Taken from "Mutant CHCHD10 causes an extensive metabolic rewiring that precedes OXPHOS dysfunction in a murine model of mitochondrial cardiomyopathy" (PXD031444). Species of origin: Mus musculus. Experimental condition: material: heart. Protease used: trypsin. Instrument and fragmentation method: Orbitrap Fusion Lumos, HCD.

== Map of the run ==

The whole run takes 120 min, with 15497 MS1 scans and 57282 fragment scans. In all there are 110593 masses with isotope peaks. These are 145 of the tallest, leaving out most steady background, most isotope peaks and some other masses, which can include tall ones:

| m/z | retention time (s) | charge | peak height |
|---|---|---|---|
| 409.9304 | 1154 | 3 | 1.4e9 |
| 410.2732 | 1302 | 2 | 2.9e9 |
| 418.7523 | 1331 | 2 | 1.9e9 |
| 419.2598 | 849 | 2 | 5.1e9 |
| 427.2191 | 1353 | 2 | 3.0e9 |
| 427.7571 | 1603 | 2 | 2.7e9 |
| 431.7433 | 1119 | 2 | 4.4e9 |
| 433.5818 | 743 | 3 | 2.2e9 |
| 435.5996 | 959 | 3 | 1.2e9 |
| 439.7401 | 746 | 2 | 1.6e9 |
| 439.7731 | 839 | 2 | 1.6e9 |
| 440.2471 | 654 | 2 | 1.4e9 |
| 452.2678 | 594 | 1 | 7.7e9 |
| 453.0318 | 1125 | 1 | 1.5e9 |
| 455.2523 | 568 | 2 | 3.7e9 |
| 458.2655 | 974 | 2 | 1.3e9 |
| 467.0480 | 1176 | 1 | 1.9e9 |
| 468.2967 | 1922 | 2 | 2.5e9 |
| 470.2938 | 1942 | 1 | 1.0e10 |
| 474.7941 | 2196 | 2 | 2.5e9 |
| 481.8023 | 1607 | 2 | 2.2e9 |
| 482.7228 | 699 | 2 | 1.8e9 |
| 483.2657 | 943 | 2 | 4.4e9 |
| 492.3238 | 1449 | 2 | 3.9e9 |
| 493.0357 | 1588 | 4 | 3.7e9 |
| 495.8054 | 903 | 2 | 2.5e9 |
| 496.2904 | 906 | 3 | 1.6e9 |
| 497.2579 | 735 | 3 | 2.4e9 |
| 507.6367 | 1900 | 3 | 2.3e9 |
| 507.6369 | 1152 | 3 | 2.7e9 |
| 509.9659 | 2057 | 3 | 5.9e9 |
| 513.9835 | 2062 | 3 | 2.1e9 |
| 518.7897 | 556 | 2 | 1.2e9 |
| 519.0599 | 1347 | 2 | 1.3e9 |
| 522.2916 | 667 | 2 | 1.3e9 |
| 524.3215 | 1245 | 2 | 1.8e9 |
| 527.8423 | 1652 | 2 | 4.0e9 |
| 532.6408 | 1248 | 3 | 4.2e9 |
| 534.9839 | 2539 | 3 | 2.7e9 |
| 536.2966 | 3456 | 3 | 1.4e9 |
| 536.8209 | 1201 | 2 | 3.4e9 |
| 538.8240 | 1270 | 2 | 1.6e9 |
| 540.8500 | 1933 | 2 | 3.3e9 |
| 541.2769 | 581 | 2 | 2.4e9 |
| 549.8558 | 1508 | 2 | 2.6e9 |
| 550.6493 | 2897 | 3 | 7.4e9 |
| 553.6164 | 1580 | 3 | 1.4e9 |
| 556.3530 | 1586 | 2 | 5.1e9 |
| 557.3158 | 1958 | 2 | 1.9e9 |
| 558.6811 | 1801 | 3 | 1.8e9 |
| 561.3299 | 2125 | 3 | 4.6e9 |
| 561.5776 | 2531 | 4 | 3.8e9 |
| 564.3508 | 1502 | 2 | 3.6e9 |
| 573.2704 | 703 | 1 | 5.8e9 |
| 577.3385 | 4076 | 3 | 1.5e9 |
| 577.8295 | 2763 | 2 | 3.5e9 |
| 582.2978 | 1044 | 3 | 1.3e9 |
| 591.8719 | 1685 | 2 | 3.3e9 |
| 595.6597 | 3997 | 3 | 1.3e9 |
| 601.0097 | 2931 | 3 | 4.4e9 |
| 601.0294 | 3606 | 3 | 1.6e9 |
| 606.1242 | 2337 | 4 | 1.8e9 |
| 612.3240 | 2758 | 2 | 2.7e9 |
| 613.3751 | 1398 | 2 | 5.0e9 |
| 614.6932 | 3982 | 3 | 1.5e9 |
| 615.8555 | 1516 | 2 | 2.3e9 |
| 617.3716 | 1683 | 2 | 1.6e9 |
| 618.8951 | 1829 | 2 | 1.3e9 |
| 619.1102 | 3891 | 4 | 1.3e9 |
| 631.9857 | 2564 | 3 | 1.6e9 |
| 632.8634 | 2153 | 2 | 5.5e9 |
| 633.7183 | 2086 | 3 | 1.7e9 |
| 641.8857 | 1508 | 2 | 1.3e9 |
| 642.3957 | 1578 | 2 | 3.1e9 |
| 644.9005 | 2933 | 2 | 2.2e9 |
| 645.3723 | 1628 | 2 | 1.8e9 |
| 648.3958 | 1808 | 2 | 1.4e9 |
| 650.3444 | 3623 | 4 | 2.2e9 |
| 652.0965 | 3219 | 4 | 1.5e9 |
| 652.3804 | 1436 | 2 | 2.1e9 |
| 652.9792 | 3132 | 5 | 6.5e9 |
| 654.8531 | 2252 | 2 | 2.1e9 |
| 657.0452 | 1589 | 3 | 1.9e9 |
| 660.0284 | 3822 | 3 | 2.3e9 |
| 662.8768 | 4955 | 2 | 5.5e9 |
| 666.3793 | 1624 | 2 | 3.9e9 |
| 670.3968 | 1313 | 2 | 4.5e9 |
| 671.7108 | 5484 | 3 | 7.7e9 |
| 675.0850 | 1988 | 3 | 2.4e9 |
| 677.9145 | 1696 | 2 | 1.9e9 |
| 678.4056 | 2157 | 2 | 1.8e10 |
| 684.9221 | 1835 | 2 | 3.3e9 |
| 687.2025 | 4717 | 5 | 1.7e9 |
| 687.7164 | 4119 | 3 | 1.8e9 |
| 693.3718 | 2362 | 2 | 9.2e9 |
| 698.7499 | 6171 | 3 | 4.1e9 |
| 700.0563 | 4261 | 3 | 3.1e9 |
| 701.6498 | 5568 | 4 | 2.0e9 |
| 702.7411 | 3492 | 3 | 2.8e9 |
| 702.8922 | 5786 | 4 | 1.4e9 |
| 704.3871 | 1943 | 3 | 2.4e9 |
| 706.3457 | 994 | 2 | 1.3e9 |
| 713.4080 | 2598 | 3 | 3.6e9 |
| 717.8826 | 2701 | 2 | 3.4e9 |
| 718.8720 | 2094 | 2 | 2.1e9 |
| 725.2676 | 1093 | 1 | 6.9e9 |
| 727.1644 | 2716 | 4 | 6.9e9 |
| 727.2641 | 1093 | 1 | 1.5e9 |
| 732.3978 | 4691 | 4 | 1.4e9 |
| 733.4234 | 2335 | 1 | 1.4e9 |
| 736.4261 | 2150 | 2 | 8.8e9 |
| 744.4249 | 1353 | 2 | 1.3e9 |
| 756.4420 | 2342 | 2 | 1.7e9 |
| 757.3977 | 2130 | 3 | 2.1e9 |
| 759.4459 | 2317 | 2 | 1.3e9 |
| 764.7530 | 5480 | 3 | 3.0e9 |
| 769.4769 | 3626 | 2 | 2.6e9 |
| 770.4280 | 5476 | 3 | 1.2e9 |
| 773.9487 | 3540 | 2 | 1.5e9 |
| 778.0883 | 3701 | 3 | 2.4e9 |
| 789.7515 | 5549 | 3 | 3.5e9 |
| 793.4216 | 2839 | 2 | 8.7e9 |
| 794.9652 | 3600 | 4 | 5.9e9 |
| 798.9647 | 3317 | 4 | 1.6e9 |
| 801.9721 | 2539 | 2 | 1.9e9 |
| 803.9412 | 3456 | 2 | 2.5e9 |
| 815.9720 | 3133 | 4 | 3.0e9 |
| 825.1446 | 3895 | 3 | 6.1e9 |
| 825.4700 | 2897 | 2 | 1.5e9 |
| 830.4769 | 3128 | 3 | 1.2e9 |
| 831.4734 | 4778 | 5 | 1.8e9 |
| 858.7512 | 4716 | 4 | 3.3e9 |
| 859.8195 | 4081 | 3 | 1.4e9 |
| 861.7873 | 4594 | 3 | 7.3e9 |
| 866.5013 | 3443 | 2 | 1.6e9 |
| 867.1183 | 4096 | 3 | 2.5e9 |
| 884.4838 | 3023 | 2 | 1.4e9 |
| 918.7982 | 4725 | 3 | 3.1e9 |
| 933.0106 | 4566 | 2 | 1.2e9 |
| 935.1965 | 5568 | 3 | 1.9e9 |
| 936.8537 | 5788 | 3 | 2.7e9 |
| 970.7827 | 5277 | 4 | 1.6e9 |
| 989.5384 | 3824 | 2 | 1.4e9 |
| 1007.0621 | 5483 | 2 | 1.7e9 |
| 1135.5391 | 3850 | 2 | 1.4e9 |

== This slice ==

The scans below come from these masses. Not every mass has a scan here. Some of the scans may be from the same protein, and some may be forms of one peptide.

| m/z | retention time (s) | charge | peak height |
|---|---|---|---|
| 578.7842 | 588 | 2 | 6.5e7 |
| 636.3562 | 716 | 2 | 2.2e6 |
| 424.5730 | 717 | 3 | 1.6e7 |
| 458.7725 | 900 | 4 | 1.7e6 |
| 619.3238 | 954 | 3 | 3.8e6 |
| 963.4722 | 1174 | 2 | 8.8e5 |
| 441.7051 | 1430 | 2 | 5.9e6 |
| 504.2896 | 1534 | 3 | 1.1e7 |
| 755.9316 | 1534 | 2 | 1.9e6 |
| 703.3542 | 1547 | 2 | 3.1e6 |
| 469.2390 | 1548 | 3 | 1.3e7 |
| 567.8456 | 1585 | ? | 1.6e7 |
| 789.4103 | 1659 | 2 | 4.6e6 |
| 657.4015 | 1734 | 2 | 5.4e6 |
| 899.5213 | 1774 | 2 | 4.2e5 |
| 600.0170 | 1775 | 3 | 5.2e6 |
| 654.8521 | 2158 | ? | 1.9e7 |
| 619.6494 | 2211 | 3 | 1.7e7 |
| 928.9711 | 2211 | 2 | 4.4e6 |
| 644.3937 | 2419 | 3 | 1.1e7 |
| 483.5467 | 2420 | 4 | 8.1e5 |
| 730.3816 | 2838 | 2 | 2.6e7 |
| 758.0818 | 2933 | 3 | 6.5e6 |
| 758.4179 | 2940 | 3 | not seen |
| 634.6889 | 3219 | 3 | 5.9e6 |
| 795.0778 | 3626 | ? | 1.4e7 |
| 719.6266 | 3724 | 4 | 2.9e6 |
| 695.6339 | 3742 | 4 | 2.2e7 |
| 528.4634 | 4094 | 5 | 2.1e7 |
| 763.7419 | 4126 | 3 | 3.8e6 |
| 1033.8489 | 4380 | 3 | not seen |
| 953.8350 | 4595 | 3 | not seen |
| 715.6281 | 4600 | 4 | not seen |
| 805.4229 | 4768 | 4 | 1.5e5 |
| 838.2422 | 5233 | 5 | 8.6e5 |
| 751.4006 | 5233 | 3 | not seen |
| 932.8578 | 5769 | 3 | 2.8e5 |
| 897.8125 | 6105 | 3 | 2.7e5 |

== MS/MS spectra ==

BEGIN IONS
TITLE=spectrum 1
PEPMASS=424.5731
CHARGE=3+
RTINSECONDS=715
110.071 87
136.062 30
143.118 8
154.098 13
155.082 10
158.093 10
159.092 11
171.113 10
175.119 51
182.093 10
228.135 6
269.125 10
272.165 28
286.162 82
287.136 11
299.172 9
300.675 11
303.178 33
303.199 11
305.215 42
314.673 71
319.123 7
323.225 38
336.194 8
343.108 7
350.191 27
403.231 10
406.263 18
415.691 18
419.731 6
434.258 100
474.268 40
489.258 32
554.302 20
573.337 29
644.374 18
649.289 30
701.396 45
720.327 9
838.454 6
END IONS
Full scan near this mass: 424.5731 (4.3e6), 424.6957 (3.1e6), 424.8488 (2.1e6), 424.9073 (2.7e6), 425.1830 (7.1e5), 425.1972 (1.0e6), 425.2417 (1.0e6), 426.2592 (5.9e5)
Matched peaks: y1 +R at 175.12 | y3 +VE at 403.23 | y4 +A at 474.27 | y5 +V at 573.34 | y6 +A at 644.37 | y7 +G at 701.40 | y8 +H at 838.45 | y8 2+ at 419.73 | b1 +[TMTpro]-E at 434.26 | b2 2+ +H at 286.16 | b3 2+ +G at 314.67 | b4 2+ +A at 350.19 | y1-NH3 at 158.09 | y2-NH3 at 287.14 | a1 at 406.26 | int AV-CO at 143.12 | int AV at 171.11 | int GAV at 228.14 | int GAVA at 299.17 | H immonium at 110.07 | whole tag at 305.22
Best candidate: [TMTpro]-EHGAVAVER (99%)
Protein: NSFL1 cofactor p47 (Nsfl1c, Q9CZ44)

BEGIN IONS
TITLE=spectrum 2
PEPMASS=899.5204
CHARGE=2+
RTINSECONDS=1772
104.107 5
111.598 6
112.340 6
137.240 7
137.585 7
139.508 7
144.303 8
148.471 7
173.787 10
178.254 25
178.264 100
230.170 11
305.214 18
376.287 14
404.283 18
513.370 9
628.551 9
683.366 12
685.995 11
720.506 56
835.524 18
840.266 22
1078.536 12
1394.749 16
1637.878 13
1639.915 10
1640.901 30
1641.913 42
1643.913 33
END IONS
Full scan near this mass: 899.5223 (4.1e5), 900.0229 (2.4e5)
Matched peaks: y3 +LRK[TMTpro] at 720.51 | y10 at 1394.75 | b1 +[TMTpro]-V at 404.28 | b8 at 1078.54 | a1 at 376.29 | whole tag at 305.21
Best candidate: [TMTpro]-VTSGAQDDLRK[TMTpro] (90%)
Protein: Mitochondrial inner membrane m-AAA protease component paraplegin (Spg7, Q3ULF4)

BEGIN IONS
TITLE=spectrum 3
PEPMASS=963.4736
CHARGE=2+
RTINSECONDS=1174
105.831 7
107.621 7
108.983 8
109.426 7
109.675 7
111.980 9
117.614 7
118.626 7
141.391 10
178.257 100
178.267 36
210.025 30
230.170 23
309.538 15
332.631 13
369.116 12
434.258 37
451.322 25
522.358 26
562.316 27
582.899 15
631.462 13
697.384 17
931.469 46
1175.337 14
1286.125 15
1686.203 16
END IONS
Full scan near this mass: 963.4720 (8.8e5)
Matched peaks: none made
Best candidate: unknown

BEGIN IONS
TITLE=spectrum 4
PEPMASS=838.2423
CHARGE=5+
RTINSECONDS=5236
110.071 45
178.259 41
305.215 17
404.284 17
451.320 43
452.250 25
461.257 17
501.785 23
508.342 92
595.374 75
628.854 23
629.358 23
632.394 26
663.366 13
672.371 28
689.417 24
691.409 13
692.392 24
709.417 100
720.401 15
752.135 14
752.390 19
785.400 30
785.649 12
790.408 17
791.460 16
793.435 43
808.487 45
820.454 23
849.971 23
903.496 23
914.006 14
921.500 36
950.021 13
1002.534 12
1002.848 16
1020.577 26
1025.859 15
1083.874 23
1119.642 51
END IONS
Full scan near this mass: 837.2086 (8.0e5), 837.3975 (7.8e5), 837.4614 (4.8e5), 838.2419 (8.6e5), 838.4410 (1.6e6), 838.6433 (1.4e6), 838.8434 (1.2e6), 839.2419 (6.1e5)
Matched peaks: y1 +K[TMTpro] at 451.32 | y2 +G at 508.34 | y3 +S at 595.37 | y4 +N at 709.42 | y5 +V at 808.49 | b1 +[TMTpro]-V at 404.28 | b3 +LD at 632.39 | b4 +G at 689.42 | b5 +M at 820.45 | b6 +T at 921.50 | b7 +V at 1020.58 | b8 +V at 1119.64 | b9 2+ +H at 628.85 | b10 2+ +S at 672.37 | b12 2+ +IE at 793.44 | b13 2+ +L at 849.97 | b14 2+ +Q at 914.01 | y4-H2O at 691.41 | y4-NH3 at 692.39 | y5-NH3 at 791.46 | b6-H2O at 903.50 | b10-H2O 2+ at 663.37 | H immonium at 110.07 | whole tag at 305.22 | b9 2+ iso1 at 629.36
Best candidate: [TMTpro]-VLDGMTVVHSIELQATDGHDRPLTDC[Carbamidomethyl]TIVNSGK[TMTpro] (99%)
Protein: Peptidyl-prolyl cis-trans isomerase C (Ppic, P30412)

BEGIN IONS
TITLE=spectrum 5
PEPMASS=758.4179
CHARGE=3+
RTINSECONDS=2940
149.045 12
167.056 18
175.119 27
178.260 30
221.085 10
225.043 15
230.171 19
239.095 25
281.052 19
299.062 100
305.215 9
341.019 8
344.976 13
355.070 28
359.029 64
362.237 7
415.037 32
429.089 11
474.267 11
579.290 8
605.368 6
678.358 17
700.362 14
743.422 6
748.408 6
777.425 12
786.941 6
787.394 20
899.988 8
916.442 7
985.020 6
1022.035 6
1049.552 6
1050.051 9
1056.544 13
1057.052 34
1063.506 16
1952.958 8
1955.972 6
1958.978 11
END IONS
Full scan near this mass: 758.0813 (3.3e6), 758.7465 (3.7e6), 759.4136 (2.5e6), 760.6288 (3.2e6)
Matched peaks: y1 +R at 175.12 | y4 +VAE at 474.27 | y6 +PE at 700.36 | y7 +S at 787.39 | y8 +E at 916.44 | y9 +F at 1063.51 | y10 2+ +K[TMTpro] at 748.41 | b1 +[TMTpro]-G at 362.24 | b3 +C[Carbamidomethyl]G at 579.29 | b4 +V at 678.36 | b5 +V at 777.43 | b6 2+ +K[TMTpro] at 605.37 | b8 2+ +FE at 743.42 | b9 2+ +S at 786.94 | b11 2+ +PE at 899.99 | b14 2+ +VAE at 1049.55 | whole tag at 305.22 | b14 2+ iso1 at 1050.05
Best candidate: [TMTpro]-GC[Carbamidomethyl]GVVK[TMTpro]FESPEVAER isolated at M+1 (99%)
Protein: Heterogeneous nuclear ribonucleoprotein M (Hnrnpm, Q9D0E1)

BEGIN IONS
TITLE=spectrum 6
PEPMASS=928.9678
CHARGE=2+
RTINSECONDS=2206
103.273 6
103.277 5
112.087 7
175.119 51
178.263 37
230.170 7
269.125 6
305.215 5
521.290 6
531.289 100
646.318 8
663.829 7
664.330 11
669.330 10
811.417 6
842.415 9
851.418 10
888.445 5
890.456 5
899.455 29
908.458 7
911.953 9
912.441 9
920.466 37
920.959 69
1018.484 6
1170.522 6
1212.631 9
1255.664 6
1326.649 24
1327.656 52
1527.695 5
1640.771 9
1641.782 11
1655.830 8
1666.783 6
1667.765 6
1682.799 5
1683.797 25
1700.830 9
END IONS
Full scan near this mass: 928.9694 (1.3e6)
Matched peaks: y1 +R at 175.12 | y5 at 531.29 | y6 +D at 646.32 | y8 +LE at 888.45 | b2 +[TMTpro]-SE at 521.29 | b8 at 1326.65 | b8 2+ at 663.83 | R-NH3 immonium at 112.09 | whole tag at 305.22 | b8 2+ iso1 at 664.33
Best candidate: [TMTpro]-SEYRELEDGGLER (90%)
Protein: Epoxide hydrolase 1 (Ephx1, Q9D379)

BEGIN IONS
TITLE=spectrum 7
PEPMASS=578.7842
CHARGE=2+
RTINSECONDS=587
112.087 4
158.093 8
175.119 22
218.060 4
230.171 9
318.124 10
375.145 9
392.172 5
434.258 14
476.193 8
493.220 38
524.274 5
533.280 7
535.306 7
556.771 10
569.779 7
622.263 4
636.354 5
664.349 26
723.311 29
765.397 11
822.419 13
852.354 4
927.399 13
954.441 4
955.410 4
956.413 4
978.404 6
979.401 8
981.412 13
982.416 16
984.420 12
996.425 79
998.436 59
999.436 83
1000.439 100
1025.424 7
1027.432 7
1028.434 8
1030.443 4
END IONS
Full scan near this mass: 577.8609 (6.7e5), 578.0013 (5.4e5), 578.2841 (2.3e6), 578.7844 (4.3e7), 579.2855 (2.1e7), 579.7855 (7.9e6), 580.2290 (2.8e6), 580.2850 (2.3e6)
Matched peaks: y1 +R at 175.12 | y3 +GC[Carbamidomethyl] at 392.17 | y4 +T at 493.22 | y5 +E at 622.26 | y6 +T at 723.31 | b1 +[TMTpro]-E at 434.26 | b2 +T at 535.31 | b3 +E at 664.35 | b4 +T at 765.40 | b5 +G at 822.42 | y1-NH3 at 158.09 | y2-NH3 at 318.12 | y3-NH3 at 375.15 | y4-NH3 at 476.19 | a3 at 636.35 | prec-H2O 2+ at 569.78 | R-NH3 immonium at 112.09
Best candidate: [TMTpro]-ETETGC[Carbamidomethyl]R (99%)
Protein: Murinoglobulin-1 (Mug1, P28665)

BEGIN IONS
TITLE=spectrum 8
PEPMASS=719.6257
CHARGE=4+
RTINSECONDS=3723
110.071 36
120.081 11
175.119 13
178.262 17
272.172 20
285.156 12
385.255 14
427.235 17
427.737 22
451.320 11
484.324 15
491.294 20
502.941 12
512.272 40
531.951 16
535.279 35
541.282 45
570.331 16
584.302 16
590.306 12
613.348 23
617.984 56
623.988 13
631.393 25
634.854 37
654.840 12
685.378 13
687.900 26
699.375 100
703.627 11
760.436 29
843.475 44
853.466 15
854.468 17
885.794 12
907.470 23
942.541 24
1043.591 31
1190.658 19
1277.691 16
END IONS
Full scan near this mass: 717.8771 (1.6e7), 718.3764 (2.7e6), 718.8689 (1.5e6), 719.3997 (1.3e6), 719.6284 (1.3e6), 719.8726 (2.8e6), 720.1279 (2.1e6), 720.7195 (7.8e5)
Matched peaks: y1 +R at 175.12 | y2 +P at 272.17 | y3 +L at 385.26 | y4 +V at 484.32 | y5 +F at 631.39 | y6 +E at 760.44 | y7 +M[Oxidation] at 907.47 | b5 2+ at 570.33 | b6 2+ +E at 634.85 | b7 2+ +E at 699.38 | b8 3+ +H at 512.27 | b9 3+ +S at 541.28 | b10 3+ +F at 590.31 | b11 3+ +T at 623.99 | y7-CH4SO at 843.48 | y8-CH4SO at 942.54 | y9-CH4SO at 1043.59 | y10-CH4SO at 1190.66 | y11-CH4SO at 1277.69 | prec-CH4SO 4+ at 703.63 | H immonium at 110.07 | F immonium at 120.08
Best candidate: [TMTpro]-ESGEK[TMTpro]EEHSFTVM[Oxidation]EFVLPR (99%)
Protein: Murinoglobulin-1 (Mug1, P28665)

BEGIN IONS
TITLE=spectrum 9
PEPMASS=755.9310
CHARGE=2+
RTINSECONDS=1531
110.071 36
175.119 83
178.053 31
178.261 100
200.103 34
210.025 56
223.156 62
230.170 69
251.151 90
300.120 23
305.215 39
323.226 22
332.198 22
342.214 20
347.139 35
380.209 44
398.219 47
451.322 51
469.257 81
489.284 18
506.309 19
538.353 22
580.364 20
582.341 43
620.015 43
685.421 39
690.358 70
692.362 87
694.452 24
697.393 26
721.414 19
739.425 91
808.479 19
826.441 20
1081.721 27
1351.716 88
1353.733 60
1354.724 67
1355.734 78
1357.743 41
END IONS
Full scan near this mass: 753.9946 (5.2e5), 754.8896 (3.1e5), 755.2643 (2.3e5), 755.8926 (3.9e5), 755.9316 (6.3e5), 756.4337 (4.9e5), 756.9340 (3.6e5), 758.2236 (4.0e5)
Matched peaks: y1 +K[TMTpro] at 451.32 | y2 +S at 538.35 | y3 +F at 685.42 | b4 at 697.39 | b5 +E at 826.44 | H immonium at 110.07 | whole tag at 305.22
Best candidate: [TMTpro]-GPTHEFSK[TMTpro] (90%)
Protein: Murinoglobulin-1 (Mug1, P28665) (or a close relative)

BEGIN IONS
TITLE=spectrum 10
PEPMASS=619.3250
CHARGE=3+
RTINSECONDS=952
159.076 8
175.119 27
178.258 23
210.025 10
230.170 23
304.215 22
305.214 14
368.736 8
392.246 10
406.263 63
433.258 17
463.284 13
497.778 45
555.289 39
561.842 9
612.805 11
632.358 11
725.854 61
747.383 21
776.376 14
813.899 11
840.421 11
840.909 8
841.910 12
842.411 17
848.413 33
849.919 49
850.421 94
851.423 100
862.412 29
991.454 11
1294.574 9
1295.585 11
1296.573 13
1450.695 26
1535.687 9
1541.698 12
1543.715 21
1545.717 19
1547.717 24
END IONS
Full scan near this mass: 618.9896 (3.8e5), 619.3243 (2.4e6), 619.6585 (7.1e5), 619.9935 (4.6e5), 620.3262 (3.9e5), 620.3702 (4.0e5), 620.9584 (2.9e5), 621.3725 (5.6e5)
Matched peaks: y1 +R at 175.12 | y2 2+ +K[TMTpro] at 304.22 | y3 2+ +E at 368.74 | y4 2+ +E at 433.26 | y5 2+ +E at 497.78 | y6 2+ +D at 555.29 | y7 2+ +D at 612.81 | y9 +PE at 1450.70 | y9 2+ at 725.85 | b1 +[TMTpro]-T at 406.26 | b3 +PE at 632.36 | b4 +D at 747.38 | b5 +D at 862.41 | b6 +E at 991.45 | whole tag at 305.21
Best candidate: [TMTpro]-TPEDDEEEK[TMTpro]R (99%)
Protein: Mitochondrial inner membrane m-AAA protease component paraplegin (Spg7, Q3ULF4)

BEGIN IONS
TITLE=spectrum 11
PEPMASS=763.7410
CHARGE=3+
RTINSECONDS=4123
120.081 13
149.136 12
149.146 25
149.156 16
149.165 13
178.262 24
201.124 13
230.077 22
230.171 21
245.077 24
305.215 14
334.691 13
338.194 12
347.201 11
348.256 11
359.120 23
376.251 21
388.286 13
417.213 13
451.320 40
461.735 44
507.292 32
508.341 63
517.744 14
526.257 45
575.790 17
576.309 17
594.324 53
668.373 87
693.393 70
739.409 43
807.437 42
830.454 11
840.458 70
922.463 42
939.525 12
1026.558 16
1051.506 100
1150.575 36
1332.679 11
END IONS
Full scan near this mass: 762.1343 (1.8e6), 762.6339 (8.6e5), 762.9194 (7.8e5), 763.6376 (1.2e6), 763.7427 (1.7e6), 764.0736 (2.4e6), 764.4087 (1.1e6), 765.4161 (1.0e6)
Matched peaks: y1 +K[TMTpro] at 451.32 | y2 +G at 508.34 | y3 +C[Carbamidomethyl] at 668.37 | y3 2+ at 334.69 | y4 +A at 739.41 | y5 +T at 840.46 | y6 +V at 939.53 | y7 +S at 1026.56 | b1 +[TMTpro]-A at 376.25 | b2 +M at 507.29 | b3 +S at 594.32 | b4 +V at 693.39 | b5 +N at 807.44 | b6 +D at 922.46 | b7 +E at 1051.51 | b8 +V at 1150.58 | b3-H2O at 576.31 | b10-H2O at 1332.68 | a1 at 348.26 | int LS at 201.12 | int ND at 230.08 | int DE at 245.08 | int NDE at 359.12 | whole tag at 305.22
Best candidate: [TMTpro]-AMSVNDEVLSVTAC[Carbamidomethyl]GK[TMTpro] (99%)
Protein: Murinoglobulin-1 (Mug1, P28665)

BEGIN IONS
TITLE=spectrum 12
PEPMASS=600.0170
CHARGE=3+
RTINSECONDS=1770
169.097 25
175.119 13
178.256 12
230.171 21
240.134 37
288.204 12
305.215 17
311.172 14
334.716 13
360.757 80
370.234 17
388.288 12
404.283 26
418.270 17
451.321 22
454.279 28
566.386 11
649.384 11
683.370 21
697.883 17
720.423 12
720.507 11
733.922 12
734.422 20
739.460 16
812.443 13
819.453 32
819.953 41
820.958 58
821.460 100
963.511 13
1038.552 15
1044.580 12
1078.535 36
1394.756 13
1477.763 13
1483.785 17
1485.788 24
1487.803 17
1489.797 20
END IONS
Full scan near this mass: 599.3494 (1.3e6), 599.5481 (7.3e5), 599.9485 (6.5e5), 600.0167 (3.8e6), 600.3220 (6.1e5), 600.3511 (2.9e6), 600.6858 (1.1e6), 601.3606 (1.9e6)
The same neutral mass as scan 2, in a different charge state and at about the same time. The peaks in common include scan 2's b1, b8, y3 and y10.
Matched peaks: y1 +K[TMTpro] at 451.32 | y3 +LR at 720.51 | y3 2+ at 360.76 | y4 2+ +D at 418.27 | y10 at 1394.76 | y10 2+ at 697.88 | b1 +[TMTpro]-V at 404.28 | b4 +TSG at 649.38 | b5 +A at 720.42 | b7 +QD at 963.51 | b8 +D at 1078.54 | whole tag at 305.22
Best candidate: [TMTpro]-VTSGAQDDLRK[TMTpro] (99%)
Protein: Mitochondrial inner membrane m-AAA protease component paraplegin (Spg7, Q3ULF4)

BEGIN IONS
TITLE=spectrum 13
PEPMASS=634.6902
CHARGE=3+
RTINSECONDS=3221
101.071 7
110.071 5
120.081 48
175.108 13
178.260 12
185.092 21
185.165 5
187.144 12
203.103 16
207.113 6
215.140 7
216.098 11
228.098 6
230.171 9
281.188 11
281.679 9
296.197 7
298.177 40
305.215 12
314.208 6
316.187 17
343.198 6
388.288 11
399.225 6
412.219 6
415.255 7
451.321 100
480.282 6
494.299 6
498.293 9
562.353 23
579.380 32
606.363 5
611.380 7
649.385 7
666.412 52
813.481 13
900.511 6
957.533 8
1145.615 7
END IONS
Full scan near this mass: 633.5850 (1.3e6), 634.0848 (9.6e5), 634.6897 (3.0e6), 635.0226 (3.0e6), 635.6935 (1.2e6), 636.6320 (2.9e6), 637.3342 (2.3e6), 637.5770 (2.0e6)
Matched peaks: y1 +K[TMTpro] at 451.32 | y2 +Q at 579.38 | y3 +S at 666.41 | y4 +F at 813.48 | y5 +S at 900.51 | y6 +G at 957.53 | y8 +ST at 1145.62 | b2 +TT at 203.10 | b3 +L at 316.19 | b4 +V at 415.26 | y2-NH3 at 562.35 | y2-NH3 2+ at 281.68 | y3-NH3 at 649.39 | b2-H2O at 185.09 | b3-H2O at 298.18 | b5-H2O at 498.29 | b6-H2O at 611.38 | a2 at 175.11 | int TL-CO at 187.14 | int TL at 215.14 | int QS at 216.10 | int TLV-H2O at 296.20 | int TLV at 314.21 | int TIQ at 343.20 | Q immonium at 101.07 | F immonium at 120.08 | whole tag at 305.22
Best candidate: TTLVTIQSTGSFSQK[TMTpro] (99%)
Protein: Murinoglobulin-1 (Mug1, P28665)

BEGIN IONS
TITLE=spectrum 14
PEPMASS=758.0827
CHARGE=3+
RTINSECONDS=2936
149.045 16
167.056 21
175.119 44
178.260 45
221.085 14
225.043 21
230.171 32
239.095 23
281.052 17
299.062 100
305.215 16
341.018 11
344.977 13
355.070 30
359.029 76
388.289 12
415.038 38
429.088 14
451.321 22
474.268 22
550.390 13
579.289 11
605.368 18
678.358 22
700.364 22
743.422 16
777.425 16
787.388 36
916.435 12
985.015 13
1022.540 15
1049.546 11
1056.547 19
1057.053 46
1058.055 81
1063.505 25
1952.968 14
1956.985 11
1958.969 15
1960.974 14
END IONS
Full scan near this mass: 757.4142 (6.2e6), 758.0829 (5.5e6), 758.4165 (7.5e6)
Matched peaks: y1 +R at 175.12 | y4 +VAE at 474.27 | y6 +PE at 700.36 | y7 +S at 787.39 | y8 +E at 916.44 | y9 +F at 1063.51 | b3 +[TMTpro]-GC[Carbamidomethyl]G at 579.29 | b4 +V at 678.36 | b5 +V at 777.43 | b6 2+ +K[TMTpro] at 605.37 | b8 2+ +FE at 743.42 | whole tag at 305.22
Best candidate: [TMTpro]-GC[Carbamidomethyl]GVVK[TMTpro]FESPEVAER (99%)
Protein: Heterogeneous nuclear ribonucleoprotein M (Hnrnpm, Q9D0E1)

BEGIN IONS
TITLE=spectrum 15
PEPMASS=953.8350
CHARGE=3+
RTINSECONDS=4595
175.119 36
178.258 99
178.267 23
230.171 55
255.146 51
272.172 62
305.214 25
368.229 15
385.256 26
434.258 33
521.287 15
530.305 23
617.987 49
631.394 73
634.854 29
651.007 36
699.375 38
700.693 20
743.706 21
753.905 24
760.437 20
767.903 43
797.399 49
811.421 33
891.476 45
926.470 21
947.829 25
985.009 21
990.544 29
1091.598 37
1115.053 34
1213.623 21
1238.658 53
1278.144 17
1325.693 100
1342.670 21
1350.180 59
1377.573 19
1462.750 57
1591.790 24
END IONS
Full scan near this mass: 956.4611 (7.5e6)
Compared with scan 8, this peptide measures about 15.99 Da lighter. Shared peaks include scan 8's b6 2+, b7 2+, y1, y2, y3, y5 and y6. Moved by the same mass: that scan's y7 to 891.48.
Matched peaks: y1 +R at 175.12 | y2 +P at 272.17 | y3 +L at 385.26 | y5 +FV at 631.39 | y6 +E at 760.44 | y7 +M at 891.48 | y8 +V at 990.54 | y9 +T at 1091.60 | y10 +F at 1238.66 | y11 +S at 1325.69 | y12 +H at 1462.75 | y13 +E at 1591.79 | y18 2+ at 1213.62 | b1 +[TMTpro]-E at 434.26 | b2 +S at 521.29 | b6 2+ at 634.85 | b7 2+ +E at 699.38 | b8 2+ +H at 767.90 | b9 2+ +S at 811.42 | b12 2+ +FTV at 985.01 | b14 2+ +ME at 1115.05 | y2-NH3 at 255.15 | y3-NH3 at 368.23 | b11-H2O 2+ at 926.47 | prec-H2O 3+ at 947.83 | whole tag at 305.21
Best candidate: [TMTpro]-ESGEK[TMTpro]EEHSFTVMEFVLPR (99%)
Protein: Murinoglobulin-1 (Mug1, P28665)

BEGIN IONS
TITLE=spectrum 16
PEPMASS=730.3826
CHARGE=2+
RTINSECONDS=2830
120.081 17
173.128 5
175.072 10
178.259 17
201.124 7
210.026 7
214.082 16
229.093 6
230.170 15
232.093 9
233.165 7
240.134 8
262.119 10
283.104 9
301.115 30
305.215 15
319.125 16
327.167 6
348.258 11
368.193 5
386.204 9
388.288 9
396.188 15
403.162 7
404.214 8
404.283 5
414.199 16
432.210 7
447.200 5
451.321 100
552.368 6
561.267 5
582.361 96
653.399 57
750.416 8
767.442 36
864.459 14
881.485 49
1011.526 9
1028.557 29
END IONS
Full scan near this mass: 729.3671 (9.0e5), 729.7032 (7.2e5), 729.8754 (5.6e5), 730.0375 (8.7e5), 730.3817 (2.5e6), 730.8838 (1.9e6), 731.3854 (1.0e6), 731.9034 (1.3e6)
Matched peaks: y1 +K[TMTpro] at 451.32 | y2 +M at 582.36 | y3 +A at 653.40 | y4 +N at 767.44 | y5 +N at 881.49 | y6 +F at 1028.56 | b2 +SS at 175.07 | b3 +G at 232.09 | b4 +S at 319.13 | b5 +L at 432.21 | y4-NH3 at 750.42 | y5-NH3 at 864.46 | y6-NH3 at 1011.53 | b3-H2O at 214.08 | b4-H2O at 301.12 | b5-H2O at 414.20 | b6-H2O at 561.27 | a5 at 404.21 | int SL-CO at 173.13 | int SL at 201.12 | int NN at 229.09 | int FN at 262.12 | int FNNA at 447.20 | F immonium at 120.08 | whole tag at 305.22
Best candidate: SSGSLFNNAMK[TMTpro] (99%)
Protein: Murinoglobulin-1 (Mug1, P28665)

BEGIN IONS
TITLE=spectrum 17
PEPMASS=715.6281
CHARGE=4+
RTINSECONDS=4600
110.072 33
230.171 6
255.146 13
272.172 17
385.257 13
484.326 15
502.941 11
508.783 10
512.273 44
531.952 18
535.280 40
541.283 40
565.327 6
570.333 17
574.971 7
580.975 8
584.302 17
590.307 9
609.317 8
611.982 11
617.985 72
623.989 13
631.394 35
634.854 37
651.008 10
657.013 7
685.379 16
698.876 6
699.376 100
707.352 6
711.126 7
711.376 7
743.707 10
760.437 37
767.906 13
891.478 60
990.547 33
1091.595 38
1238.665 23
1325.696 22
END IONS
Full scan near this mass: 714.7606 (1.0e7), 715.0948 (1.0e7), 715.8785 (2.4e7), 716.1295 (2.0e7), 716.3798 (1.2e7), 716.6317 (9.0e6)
Same neutral mass as scan 15, at another charge and at about the same time. The peaks in common include scan 15's y3, y5, y6, y7, y8, y9, y10 and y11.
Matched peaks: y2 +PR at 272.17 | y3 +L at 385.26 | y4 +V at 484.33 | y5 +F at 631.39 | y6 +E at 760.44 | y7 +M at 891.48 | y8 +V at 990.55 | y9 +T at 1091.60 | y10 +F at 1238.67 | y11 +S at 1325.70 | b4 at 707.35 | b5 2+ +K[TMTpro] at 570.33 | b6 2+ +E at 634.85 | b7 2+ +E at 699.38 | b8 2+ +H at 767.91 | b8 3+ at 512.27 | b9 3+ +S at 541.28 | b10 3+ +F at 590.31 | b11 3+ +T at 623.99 | b12 3+ +V at 657.01 | b14 3+ +ME at 743.71 | y2-NH3 at 255.15 | prec-H2O 4+ at 711.13 | prec-NH3 4+ at 711.38 | H immonium at 110.07
Best candidate: [TMTpro]-ESGEK[TMTpro]EEHSFTVMEFVLPR (99%)
Protein: Murinoglobulin-1 (Mug1, P28665)

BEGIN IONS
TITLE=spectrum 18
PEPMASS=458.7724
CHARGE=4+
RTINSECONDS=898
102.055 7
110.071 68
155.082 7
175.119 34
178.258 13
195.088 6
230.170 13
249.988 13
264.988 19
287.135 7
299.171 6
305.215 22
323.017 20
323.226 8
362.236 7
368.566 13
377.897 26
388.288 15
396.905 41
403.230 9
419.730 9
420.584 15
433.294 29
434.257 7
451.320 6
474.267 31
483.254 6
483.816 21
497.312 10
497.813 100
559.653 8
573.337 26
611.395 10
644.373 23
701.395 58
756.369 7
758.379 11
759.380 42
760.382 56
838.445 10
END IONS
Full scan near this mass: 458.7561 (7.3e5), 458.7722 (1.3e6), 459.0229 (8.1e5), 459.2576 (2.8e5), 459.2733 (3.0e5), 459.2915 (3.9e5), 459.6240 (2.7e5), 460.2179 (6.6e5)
Relative to scan 1, this peptide measures about 560.36 Da heavier. The peaks in common include that scan's y1, y3, y4, y5, y6, y7 and y8 2+.
Matched peaks: y1 +R at 175.12 | y3 +VE at 403.23 | y4 +A at 474.27 | y5 +V at 573.34 | y6 +A at 644.37 | y7 +G at 701.40 | y8 2+ +H at 419.73 | b1 +[TMTpro]-G at 362.24 | b3 2+ +AK[TMTpro] at 433.29 | b4 2+ +E at 497.81 | b5 3+ +H at 377.90 | b6 3+ +G at 396.91 | b7 3+ +A at 420.58 | y2-NH3 at 287.14 | int HG at 195.09 | int GAVA at 299.17 | E immonium at 102.06 | H immonium at 110.07 | whole tag at 305.22
Best candidate: [TMTpro]-GAK[TMTpro]EHGAVAVER (99%)
Protein: NSFL1 cofactor p47 (Nsfl1c, Q9CZ44)

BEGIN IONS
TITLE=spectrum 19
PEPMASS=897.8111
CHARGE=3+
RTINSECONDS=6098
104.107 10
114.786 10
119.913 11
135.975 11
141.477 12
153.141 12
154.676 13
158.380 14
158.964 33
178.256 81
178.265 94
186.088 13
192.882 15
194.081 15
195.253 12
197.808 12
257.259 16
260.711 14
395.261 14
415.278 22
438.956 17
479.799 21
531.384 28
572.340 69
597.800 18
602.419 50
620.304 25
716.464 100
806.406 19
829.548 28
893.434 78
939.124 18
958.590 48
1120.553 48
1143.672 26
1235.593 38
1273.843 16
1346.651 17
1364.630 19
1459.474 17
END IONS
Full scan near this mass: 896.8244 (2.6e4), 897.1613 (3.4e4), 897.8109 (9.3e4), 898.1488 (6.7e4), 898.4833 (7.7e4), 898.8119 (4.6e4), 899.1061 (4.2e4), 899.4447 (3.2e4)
Matched peaks: y5 at 620.30 | y7 +SV at 806.41 | y8 +S at 893.43 | y11 +GGL at 1120.55 | y12 +D at 1235.59 | y13 +E at 1364.63 | b2 +[TMTpro]-IL at 531.38 | b3 +A at 602.42 | b4 +N at 716.46 | b5 +L at 829.55 | b6 +E at 958.59 | b8 +QG at 1143.67 | int AN at 186.09
Best candidate: [TMTpro]-ILANLEQGLAEDGGLSSVTQESR (99%)
Protein: Trafficking protein particle complex subunit 12 (Trappc12, Q8K2L8)

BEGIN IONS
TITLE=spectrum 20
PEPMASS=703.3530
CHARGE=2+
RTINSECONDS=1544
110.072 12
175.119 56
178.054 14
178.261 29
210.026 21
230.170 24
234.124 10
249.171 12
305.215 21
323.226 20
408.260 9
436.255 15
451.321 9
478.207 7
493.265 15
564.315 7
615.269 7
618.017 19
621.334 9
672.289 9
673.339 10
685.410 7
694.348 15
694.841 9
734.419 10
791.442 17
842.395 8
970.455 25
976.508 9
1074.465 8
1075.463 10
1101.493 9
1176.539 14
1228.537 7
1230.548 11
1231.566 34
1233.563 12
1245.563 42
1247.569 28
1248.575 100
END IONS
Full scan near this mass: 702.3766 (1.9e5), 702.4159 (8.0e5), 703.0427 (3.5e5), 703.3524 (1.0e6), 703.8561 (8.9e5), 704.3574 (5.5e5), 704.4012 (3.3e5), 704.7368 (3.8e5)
Matched peaks: y1 +R at 175.12 | y4 +GMD at 478.21 | y5 +H at 615.27 | y6 +G at 672.29 | y8 +GL at 842.40 | y10 +GA at 970.46 | b1 +[TMTpro]-M at 436.26 | b3 +GA at 564.32 | b4 +G at 621.33 | b5 +L at 734.42 | b6 +G at 791.44 | b8 2+ +HG at 493.27 | a1 at 408.26 | prec-H2O 2+ at 694.35 | prec-NH3 2+ at 694.84 | H immonium at 110.07 | whole tag at 305.22
Best candidate: [TMTpro]-MGAGLGHGMDR (99%)
Protein: Heterogeneous nuclear ribonucleoprotein M (Hnrnpm, Q9D0E1)

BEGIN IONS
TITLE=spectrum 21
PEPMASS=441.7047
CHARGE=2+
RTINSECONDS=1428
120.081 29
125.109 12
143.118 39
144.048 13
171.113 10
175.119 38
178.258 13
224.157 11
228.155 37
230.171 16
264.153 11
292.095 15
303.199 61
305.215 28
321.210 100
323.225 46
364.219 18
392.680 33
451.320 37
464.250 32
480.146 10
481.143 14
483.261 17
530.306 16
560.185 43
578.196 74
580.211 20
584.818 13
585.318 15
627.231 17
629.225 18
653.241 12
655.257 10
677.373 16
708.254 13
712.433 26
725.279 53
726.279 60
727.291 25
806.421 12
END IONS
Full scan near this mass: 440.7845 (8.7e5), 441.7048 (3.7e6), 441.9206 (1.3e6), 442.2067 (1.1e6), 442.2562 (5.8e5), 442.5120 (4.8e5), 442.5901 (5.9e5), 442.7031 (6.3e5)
Matched peaks: none made
Best candidate: not identified

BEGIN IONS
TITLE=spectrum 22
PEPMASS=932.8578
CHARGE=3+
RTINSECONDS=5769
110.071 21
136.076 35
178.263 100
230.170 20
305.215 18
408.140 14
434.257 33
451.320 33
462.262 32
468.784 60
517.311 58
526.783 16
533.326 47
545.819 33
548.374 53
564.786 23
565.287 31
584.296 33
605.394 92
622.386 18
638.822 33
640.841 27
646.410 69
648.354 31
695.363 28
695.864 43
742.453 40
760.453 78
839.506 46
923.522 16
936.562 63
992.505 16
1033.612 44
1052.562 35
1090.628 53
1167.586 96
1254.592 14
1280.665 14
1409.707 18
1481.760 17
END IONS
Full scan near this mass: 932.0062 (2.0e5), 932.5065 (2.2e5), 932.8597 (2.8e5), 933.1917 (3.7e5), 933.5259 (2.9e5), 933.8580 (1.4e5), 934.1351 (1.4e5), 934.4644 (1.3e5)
Matched peaks: y1 +K[TMTpro] at 451.32 | y2 +P at 548.37 | y3 +G at 605.39 | y4 +H at 742.45 | y5 +P at 839.51 | y6 +P at 936.56 | y6 2+ at 468.78 | y7 +P at 1033.61 | y7 2+ at 517.31 | y8 +G at 1090.63 | y8 2+ at 545.82 | b1 +[TMTpro]-E at 434.26 | b2 +V at 533.33 | b3 +I at 646.41 | b4 +N at 760.45 | b5 +Y at 923.52 | b6 +E at 1052.56 | b7 +D at 1167.59 | b8 +I at 1280.67 | b9 +E at 1409.71 | int YED at 408.14 | H immonium at 110.07 | Y immonium at 136.08 | whole tag at 305.22
Best candidate: [TMTpro]-EVINYEDIEALIGPPPHGPK[TMTpro] (99%)
Protein: Mitochondrial inner membrane m-AAA protease component paraplegin (Spg7, Q3ULF4)

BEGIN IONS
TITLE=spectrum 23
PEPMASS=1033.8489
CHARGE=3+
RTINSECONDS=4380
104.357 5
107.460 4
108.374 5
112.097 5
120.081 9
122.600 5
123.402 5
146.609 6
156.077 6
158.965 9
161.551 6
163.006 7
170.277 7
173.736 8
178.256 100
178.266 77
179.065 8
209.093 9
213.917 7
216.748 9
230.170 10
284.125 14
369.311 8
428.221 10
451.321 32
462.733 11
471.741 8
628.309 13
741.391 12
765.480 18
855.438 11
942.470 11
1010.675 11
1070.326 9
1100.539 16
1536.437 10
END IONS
Matched peaks: y1 +K[TMTpro] at 451.32 | y5 at 765.48 | b2 +[TMTpro]-YC[Carbamidomethyl] at 628.31 | b3 +I at 741.39 | b4 +N at 855.44 | b5 +S at 942.47 | b7 +AS at 1100.54 | int PAD at 284.13 | F immonium at 120.08
Best candidate: [TMTpro]-YC[Carbamidomethyl]INSASLSFTPADSSEAEGSGIK[TMTpro] (90%)
Protein: Methionine-R-sulfoxide reductase B3, mitochondrial (Msrb3, Q8BU85)

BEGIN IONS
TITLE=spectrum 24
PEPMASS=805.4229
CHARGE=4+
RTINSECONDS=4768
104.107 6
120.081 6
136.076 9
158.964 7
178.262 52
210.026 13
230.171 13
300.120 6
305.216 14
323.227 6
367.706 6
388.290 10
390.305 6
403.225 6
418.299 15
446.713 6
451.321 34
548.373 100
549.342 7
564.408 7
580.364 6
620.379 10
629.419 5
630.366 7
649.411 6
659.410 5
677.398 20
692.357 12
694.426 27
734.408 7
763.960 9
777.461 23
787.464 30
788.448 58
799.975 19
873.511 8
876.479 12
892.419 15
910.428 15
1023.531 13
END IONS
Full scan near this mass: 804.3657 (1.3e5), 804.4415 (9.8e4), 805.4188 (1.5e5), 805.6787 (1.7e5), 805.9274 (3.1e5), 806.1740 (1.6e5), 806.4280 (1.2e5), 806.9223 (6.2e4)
Matched peaks: y1 +K[TMTpro] at 451.32 | y2 +L at 564.41 | y5 2+ +NFK[TMTpro] at 629.42 | y8 2+ +PDE at 799.98 | y9 2+ +F at 873.51 | b5 at 692.36 | b7 +MS at 910.43 | b7-H2O at 892.42 | int NFK[TMTpro] at 694.43 | F immonium at 120.08 | Y immonium at 136.08 | whole tag at 305.22
Best candidate: [TMTpro]-DGTGGMSIYGETFPDENFK[TMTpro]LK[TMTpro] (90%)
Protein: Peptidyl-prolyl cis-trans isomerase C (Ppic, P30412)

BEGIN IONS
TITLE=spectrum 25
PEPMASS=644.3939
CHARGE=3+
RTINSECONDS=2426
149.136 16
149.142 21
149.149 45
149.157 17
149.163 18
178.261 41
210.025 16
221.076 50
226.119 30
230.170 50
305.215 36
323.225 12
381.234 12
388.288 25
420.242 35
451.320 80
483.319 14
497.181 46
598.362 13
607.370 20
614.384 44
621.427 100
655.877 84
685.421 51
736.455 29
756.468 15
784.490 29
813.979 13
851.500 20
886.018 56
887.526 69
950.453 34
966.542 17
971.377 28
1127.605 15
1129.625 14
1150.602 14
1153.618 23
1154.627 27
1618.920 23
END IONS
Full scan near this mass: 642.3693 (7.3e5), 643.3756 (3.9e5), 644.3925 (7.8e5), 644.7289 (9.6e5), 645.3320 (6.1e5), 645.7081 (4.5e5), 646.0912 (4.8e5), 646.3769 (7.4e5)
Matched peaks: y1 +K[TMTpro] at 451.32 | y3 +GL at 621.43 | y4 +N[Deamidated] at 736.46 | y6 +TE at 966.54 | y8 2+ +IK[TMTpro] at 756.47 | b1 +[TMTpro]-D at 420.24 | b3 2+ +IK[TMTpro] at 483.32 | b5 2+ +TE at 598.36 | b6 2+ +N[Deamidated] at 655.88 | whole tag at 305.22
Best candidate: [TMTpro]-DIK[TMTpro]TEN[Deamidated]GLK[TMTpro] (99%)
Protein: Murinoglobulin-1 (Mug1, P28665) (or a close relative)

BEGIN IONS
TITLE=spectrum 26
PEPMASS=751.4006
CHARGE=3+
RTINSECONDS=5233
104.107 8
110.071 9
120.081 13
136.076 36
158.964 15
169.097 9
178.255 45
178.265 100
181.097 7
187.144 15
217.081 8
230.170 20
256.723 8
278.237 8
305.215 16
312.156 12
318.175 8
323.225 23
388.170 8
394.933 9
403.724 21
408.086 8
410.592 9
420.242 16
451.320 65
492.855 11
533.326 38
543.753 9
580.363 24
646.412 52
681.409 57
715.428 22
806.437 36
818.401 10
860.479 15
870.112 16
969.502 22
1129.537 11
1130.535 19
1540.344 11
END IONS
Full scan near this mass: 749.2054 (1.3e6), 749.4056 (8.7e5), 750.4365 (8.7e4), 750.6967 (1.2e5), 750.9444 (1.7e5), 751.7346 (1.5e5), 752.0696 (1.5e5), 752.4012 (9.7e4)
Matched peaks: y1 +K[TMTpro] at 451.32 | y2 +E at 580.36 | y3 +T at 681.41 | b1 +[TMTpro]-D at 420.24 | b2 +L at 533.33 | b3 +I at 646.41 | b4 +C[Carbamidomethyl] at 806.44 | b5 +Y at 969.50 | b6 +C[Carbamidomethyl] at 1129.54 | int DT at 217.08 | Y immonium at 136.08 | whole tag at 305.22
Best candidate: [TMTpro]-DLIC[Carbamidomethyl]YC[Carbamidomethyl]LDTITEK[TMTpro] (99%)
Protein: DNA repair protein XRCC4 (Xrcc4, A0A0R4J024)

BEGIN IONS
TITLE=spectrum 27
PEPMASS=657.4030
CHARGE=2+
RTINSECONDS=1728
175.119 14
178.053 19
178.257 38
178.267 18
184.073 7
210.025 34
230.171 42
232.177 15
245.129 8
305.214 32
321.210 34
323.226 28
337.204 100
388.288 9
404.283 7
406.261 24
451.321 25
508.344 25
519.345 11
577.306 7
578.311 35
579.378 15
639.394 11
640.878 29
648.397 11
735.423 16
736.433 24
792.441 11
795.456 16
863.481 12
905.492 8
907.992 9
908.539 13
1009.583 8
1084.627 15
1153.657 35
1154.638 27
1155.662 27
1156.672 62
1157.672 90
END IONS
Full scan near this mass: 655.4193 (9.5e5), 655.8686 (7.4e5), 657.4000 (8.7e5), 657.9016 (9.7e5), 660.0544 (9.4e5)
Matched peaks: y1 +K[TMTpro] at 451.32 | y2 +G at 508.34 | y3 +A at 579.38 | y5 +SE at 795.46 | y6 +L at 908.54 | b1 +[TMTpro]-T at 406.26 | b2 +L at 519.35 | b4 +SE at 735.42 | b6 +AG at 863.48 | prec-H2O 2+ at 648.40 | whole tag at 305.21
Best candidate: [TMTpro]-TLSEAGK[TMTpro] (99%)
Protein: Plastin-3 (Pls3, Q99K51)

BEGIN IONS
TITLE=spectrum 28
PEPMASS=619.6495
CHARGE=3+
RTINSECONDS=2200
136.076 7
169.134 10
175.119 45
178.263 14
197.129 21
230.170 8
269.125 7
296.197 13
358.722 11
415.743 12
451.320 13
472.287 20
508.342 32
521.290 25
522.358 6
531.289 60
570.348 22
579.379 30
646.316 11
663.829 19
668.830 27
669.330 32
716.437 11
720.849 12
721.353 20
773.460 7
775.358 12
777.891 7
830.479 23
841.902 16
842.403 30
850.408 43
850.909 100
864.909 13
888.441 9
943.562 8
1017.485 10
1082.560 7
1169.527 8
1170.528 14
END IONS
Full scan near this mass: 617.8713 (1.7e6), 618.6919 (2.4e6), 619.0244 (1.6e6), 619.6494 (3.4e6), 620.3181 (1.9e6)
The same neutral mass as scan 6, in a different charge state and at about the same time. Recurring here: scan 6's b2, b8 2+, y1, y5, y6 and y8.
Matched peaks: y1 +R at 175.12 | y5 at 531.29 | y6 +D at 646.32 | y7 +E at 775.36 | y8 +L at 888.44 | y9 +E at 1017.49 | y11 2+ +YR at 668.83 | b2 +[TMTpro]-SE at 521.29 | b8 2+ at 663.83 | b10 2+ +GG at 720.85 | Y immonium at 136.08 | y11 2+ iso1 at 669.33 | b10 2+ iso1 at 721.35
Best candidate: [TMTpro]-SEYRELEDGGLER (99%)
Protein: Epoxide hydrolase 1 (Ephx1, Q9D379)

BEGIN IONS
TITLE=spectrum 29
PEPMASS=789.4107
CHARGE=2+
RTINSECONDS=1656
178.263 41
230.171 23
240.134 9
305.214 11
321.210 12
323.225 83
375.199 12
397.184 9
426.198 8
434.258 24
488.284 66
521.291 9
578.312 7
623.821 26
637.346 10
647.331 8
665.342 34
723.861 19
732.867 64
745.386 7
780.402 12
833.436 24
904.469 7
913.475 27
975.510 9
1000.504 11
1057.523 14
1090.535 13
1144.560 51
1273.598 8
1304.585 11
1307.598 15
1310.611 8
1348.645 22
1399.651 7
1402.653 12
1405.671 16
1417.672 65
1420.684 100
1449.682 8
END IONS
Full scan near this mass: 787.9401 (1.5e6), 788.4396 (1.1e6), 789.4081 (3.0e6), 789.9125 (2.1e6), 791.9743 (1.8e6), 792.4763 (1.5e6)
Matched peaks: y4 at 488.28 | y7 +AAD at 745.39 | y9 +PA at 913.48 | y10 +S at 1000.50 | y11 +G at 1057.52 | y12 +S at 1144.56 | b1 +[TMTpro]-E at 434.26 | b2 +S at 521.29 | b3 +G at 578.31 | b4 +S at 665.34 | b6 +PA at 833.44 | b7 +A at 904.47 | b8 +A at 975.51 | b9 +D at 1090.54 | b10 2+ +R at 623.82 | b12 2+ +AE at 723.86 | b4-H2O at 647.33 | a4 at 637.35 | prec-H2O 2+ at 780.40 | int PAA at 240.13 | int PAAAD at 426.20 | whole tag at 305.21
Best candidate: [TMTpro]-ESGSPAAADRAEL (99%)
Protein: Methionine-R-sulfoxide reductase B3, mitochondrial (Msrb3, Q8BU85)

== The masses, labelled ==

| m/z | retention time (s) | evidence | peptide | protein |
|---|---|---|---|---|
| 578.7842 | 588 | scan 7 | [TMTpro]-ETETGC[Carbamidomethyl]R | Mug1 |
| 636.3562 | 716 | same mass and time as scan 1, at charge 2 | [TMTpro]-EHGAVAVER | Nsfl1c |
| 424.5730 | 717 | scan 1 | [TMTpro]-EHGAVAVER | Nsfl1c |
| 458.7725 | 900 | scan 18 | [TMTpro]-GAK[TMTpro]EHGAVAVER | Nsfl1c |
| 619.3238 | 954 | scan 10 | [TMTpro]-TPEDDEEEK[TMTpro]R | Spg7 |
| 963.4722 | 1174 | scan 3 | unassigned | - |
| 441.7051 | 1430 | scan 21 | unassigned | - |
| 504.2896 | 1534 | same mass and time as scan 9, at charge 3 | [TMTpro]-GPTHEFSK[TMTpro] | Mug1 (or a close relative) |
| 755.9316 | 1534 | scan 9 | [TMTpro]-GPTHEFSK[TMTpro] | Mug1 (or a close relative) |
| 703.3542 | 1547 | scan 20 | [TMTpro]-MGAGLGHGMDR | Hnrnpm |
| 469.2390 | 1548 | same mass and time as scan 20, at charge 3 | [TMTpro]-MGAGLGHGMDR | Hnrnpm |
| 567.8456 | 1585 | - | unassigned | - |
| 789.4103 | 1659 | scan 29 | [TMTpro]-ESGSPAAADRAEL | Msrb3 |
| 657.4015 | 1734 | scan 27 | [TMTpro]-TLSEAGK[TMTpro] | Pls3 |
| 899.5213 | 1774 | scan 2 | [TMTpro]-VTSGAQDDLRK[TMTpro] | Spg7 |
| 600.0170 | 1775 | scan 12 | [TMTpro]-VTSGAQDDLRK[TMTpro] | Spg7 |
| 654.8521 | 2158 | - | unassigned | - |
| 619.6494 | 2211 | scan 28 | [TMTpro]-SEYRELEDGGLER | Ephx1 |
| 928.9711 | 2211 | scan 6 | [TMTpro]-SEYRELEDGGLER | Ephx1 |
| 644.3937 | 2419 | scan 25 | [TMTpro]-DIK[TMTpro]TEN[Deamidated]GLK[TMTpro] | Mug1 (or a close relative) |
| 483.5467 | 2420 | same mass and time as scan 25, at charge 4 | [TMTpro]-DIK[TMTpro]TEN[Deamidated]GLK[TMTpro] | Mug1 (or a close relative) |
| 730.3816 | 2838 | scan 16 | SSGSLFNNAMK[TMTpro] | Mug1 |
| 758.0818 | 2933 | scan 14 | [TMTpro]-GC[Carbamidomethyl]GVVK[TMTpro]FESPEVAER | Hnrnpm |
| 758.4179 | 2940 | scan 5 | [TMTpro]-GC[Carbamidomethyl]GVVK[TMTpro]FESPEVAER isolated at M+1 | Hnrnpm |
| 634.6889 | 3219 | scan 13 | TTLVTIQSTGSFSQK[TMTpro] | Mug1 |
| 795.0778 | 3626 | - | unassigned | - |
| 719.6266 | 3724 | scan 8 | [TMTpro]-ESGEK[TMTpro]EEHSFTVM[Oxidation]EFVLPR | Mug1 |
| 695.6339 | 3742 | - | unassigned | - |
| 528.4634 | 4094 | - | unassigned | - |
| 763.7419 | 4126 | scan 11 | [TMTpro]-AMSVNDEVLSVTAC[Carbamidomethyl]GK[TMTpro] | Mug1 |
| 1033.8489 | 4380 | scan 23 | [TMTpro]-YC[Carbamidomethyl]INSASLSFTPADSSEAEGSGIK[TMTpro] | Msrb3 |
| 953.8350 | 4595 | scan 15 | [TMTpro]-ESGEK[TMTpro]EEHSFTVMEFVLPR | Mug1 |
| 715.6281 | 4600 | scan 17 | [TMTpro]-ESGEK[TMTpro]EEHSFTVMEFVLPR | Mug1 |
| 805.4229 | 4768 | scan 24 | [TMTpro]-DGTGGMSIYGETFPDENFK[TMTpro]LK[TMTpro] | Ppic |
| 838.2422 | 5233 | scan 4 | [TMTpro]-VLDGMTVVHSIELQATDGHDRPLTDC[Carbamidomethyl]TIVNSGK[TMTpro] | Ppic |
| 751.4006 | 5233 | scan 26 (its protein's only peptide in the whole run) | [TMTpro]-DLIC[Carbamidomethyl]YC[Carbamidomethyl]LDTITEK[TMTpro] | Xrcc4 (rests on one peptide) |
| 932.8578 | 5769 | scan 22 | [TMTpro]-EVINYEDIEALIGPPPHGPK[TMTpro] | Spg7 |
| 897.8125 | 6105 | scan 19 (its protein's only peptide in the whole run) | [TMTpro]-ILANLEQGLAEDGGLSSVTQESR | Trappc12 (rests on one peptide) |

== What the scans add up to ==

- Scans 1 and 18: 2 peptides of NSFL1 cofactor p47 (Nsfl1c, Q9CZ44). These scans cover residues 125-136 of its 370 residues.
- Scans 2, 10, 12 and 22: 3 peptides of Mitochondrial inner membrane m-AAA protease component paraplegin (Spg7, Q3ULF4). These scans cover residues 120-129, 643-653 and 736-755 of its 781 residues.
- Scans 4 and 24: 2 peptides of Peptidyl-prolyl cis-trans isomerase C (Ppic, P30412). These scans cover residues 105-125 and 166-198 of its 212 residues.
- Scans 5, 14 and 20: 2 peptides of Heterogeneous nuclear ribonucleoprotein M (Hnrnpm, Q9D0E1). These scans cover residues 418-428 and 692-706 of its 729 residues.
- Scans 7, 8, 9, 11, 13, 15, 16, 17 and 25: 7 peptides of Murinoglobulin-1 (Mug1, P28665). These scans cover residues 109-116, 180-188, 210-228, 238-253, 271-277, 1084-1094 and 1277-1291 of its 1476 residues. 2 of the peptides could also come from a close relative.
- Scans 23 and 29: 2 peptides of Methionine-R-sulfoxide reductase B3, mitochondrial (Msrb3, Q8BU85). These scans cover residues 217-253 of its 253 residues.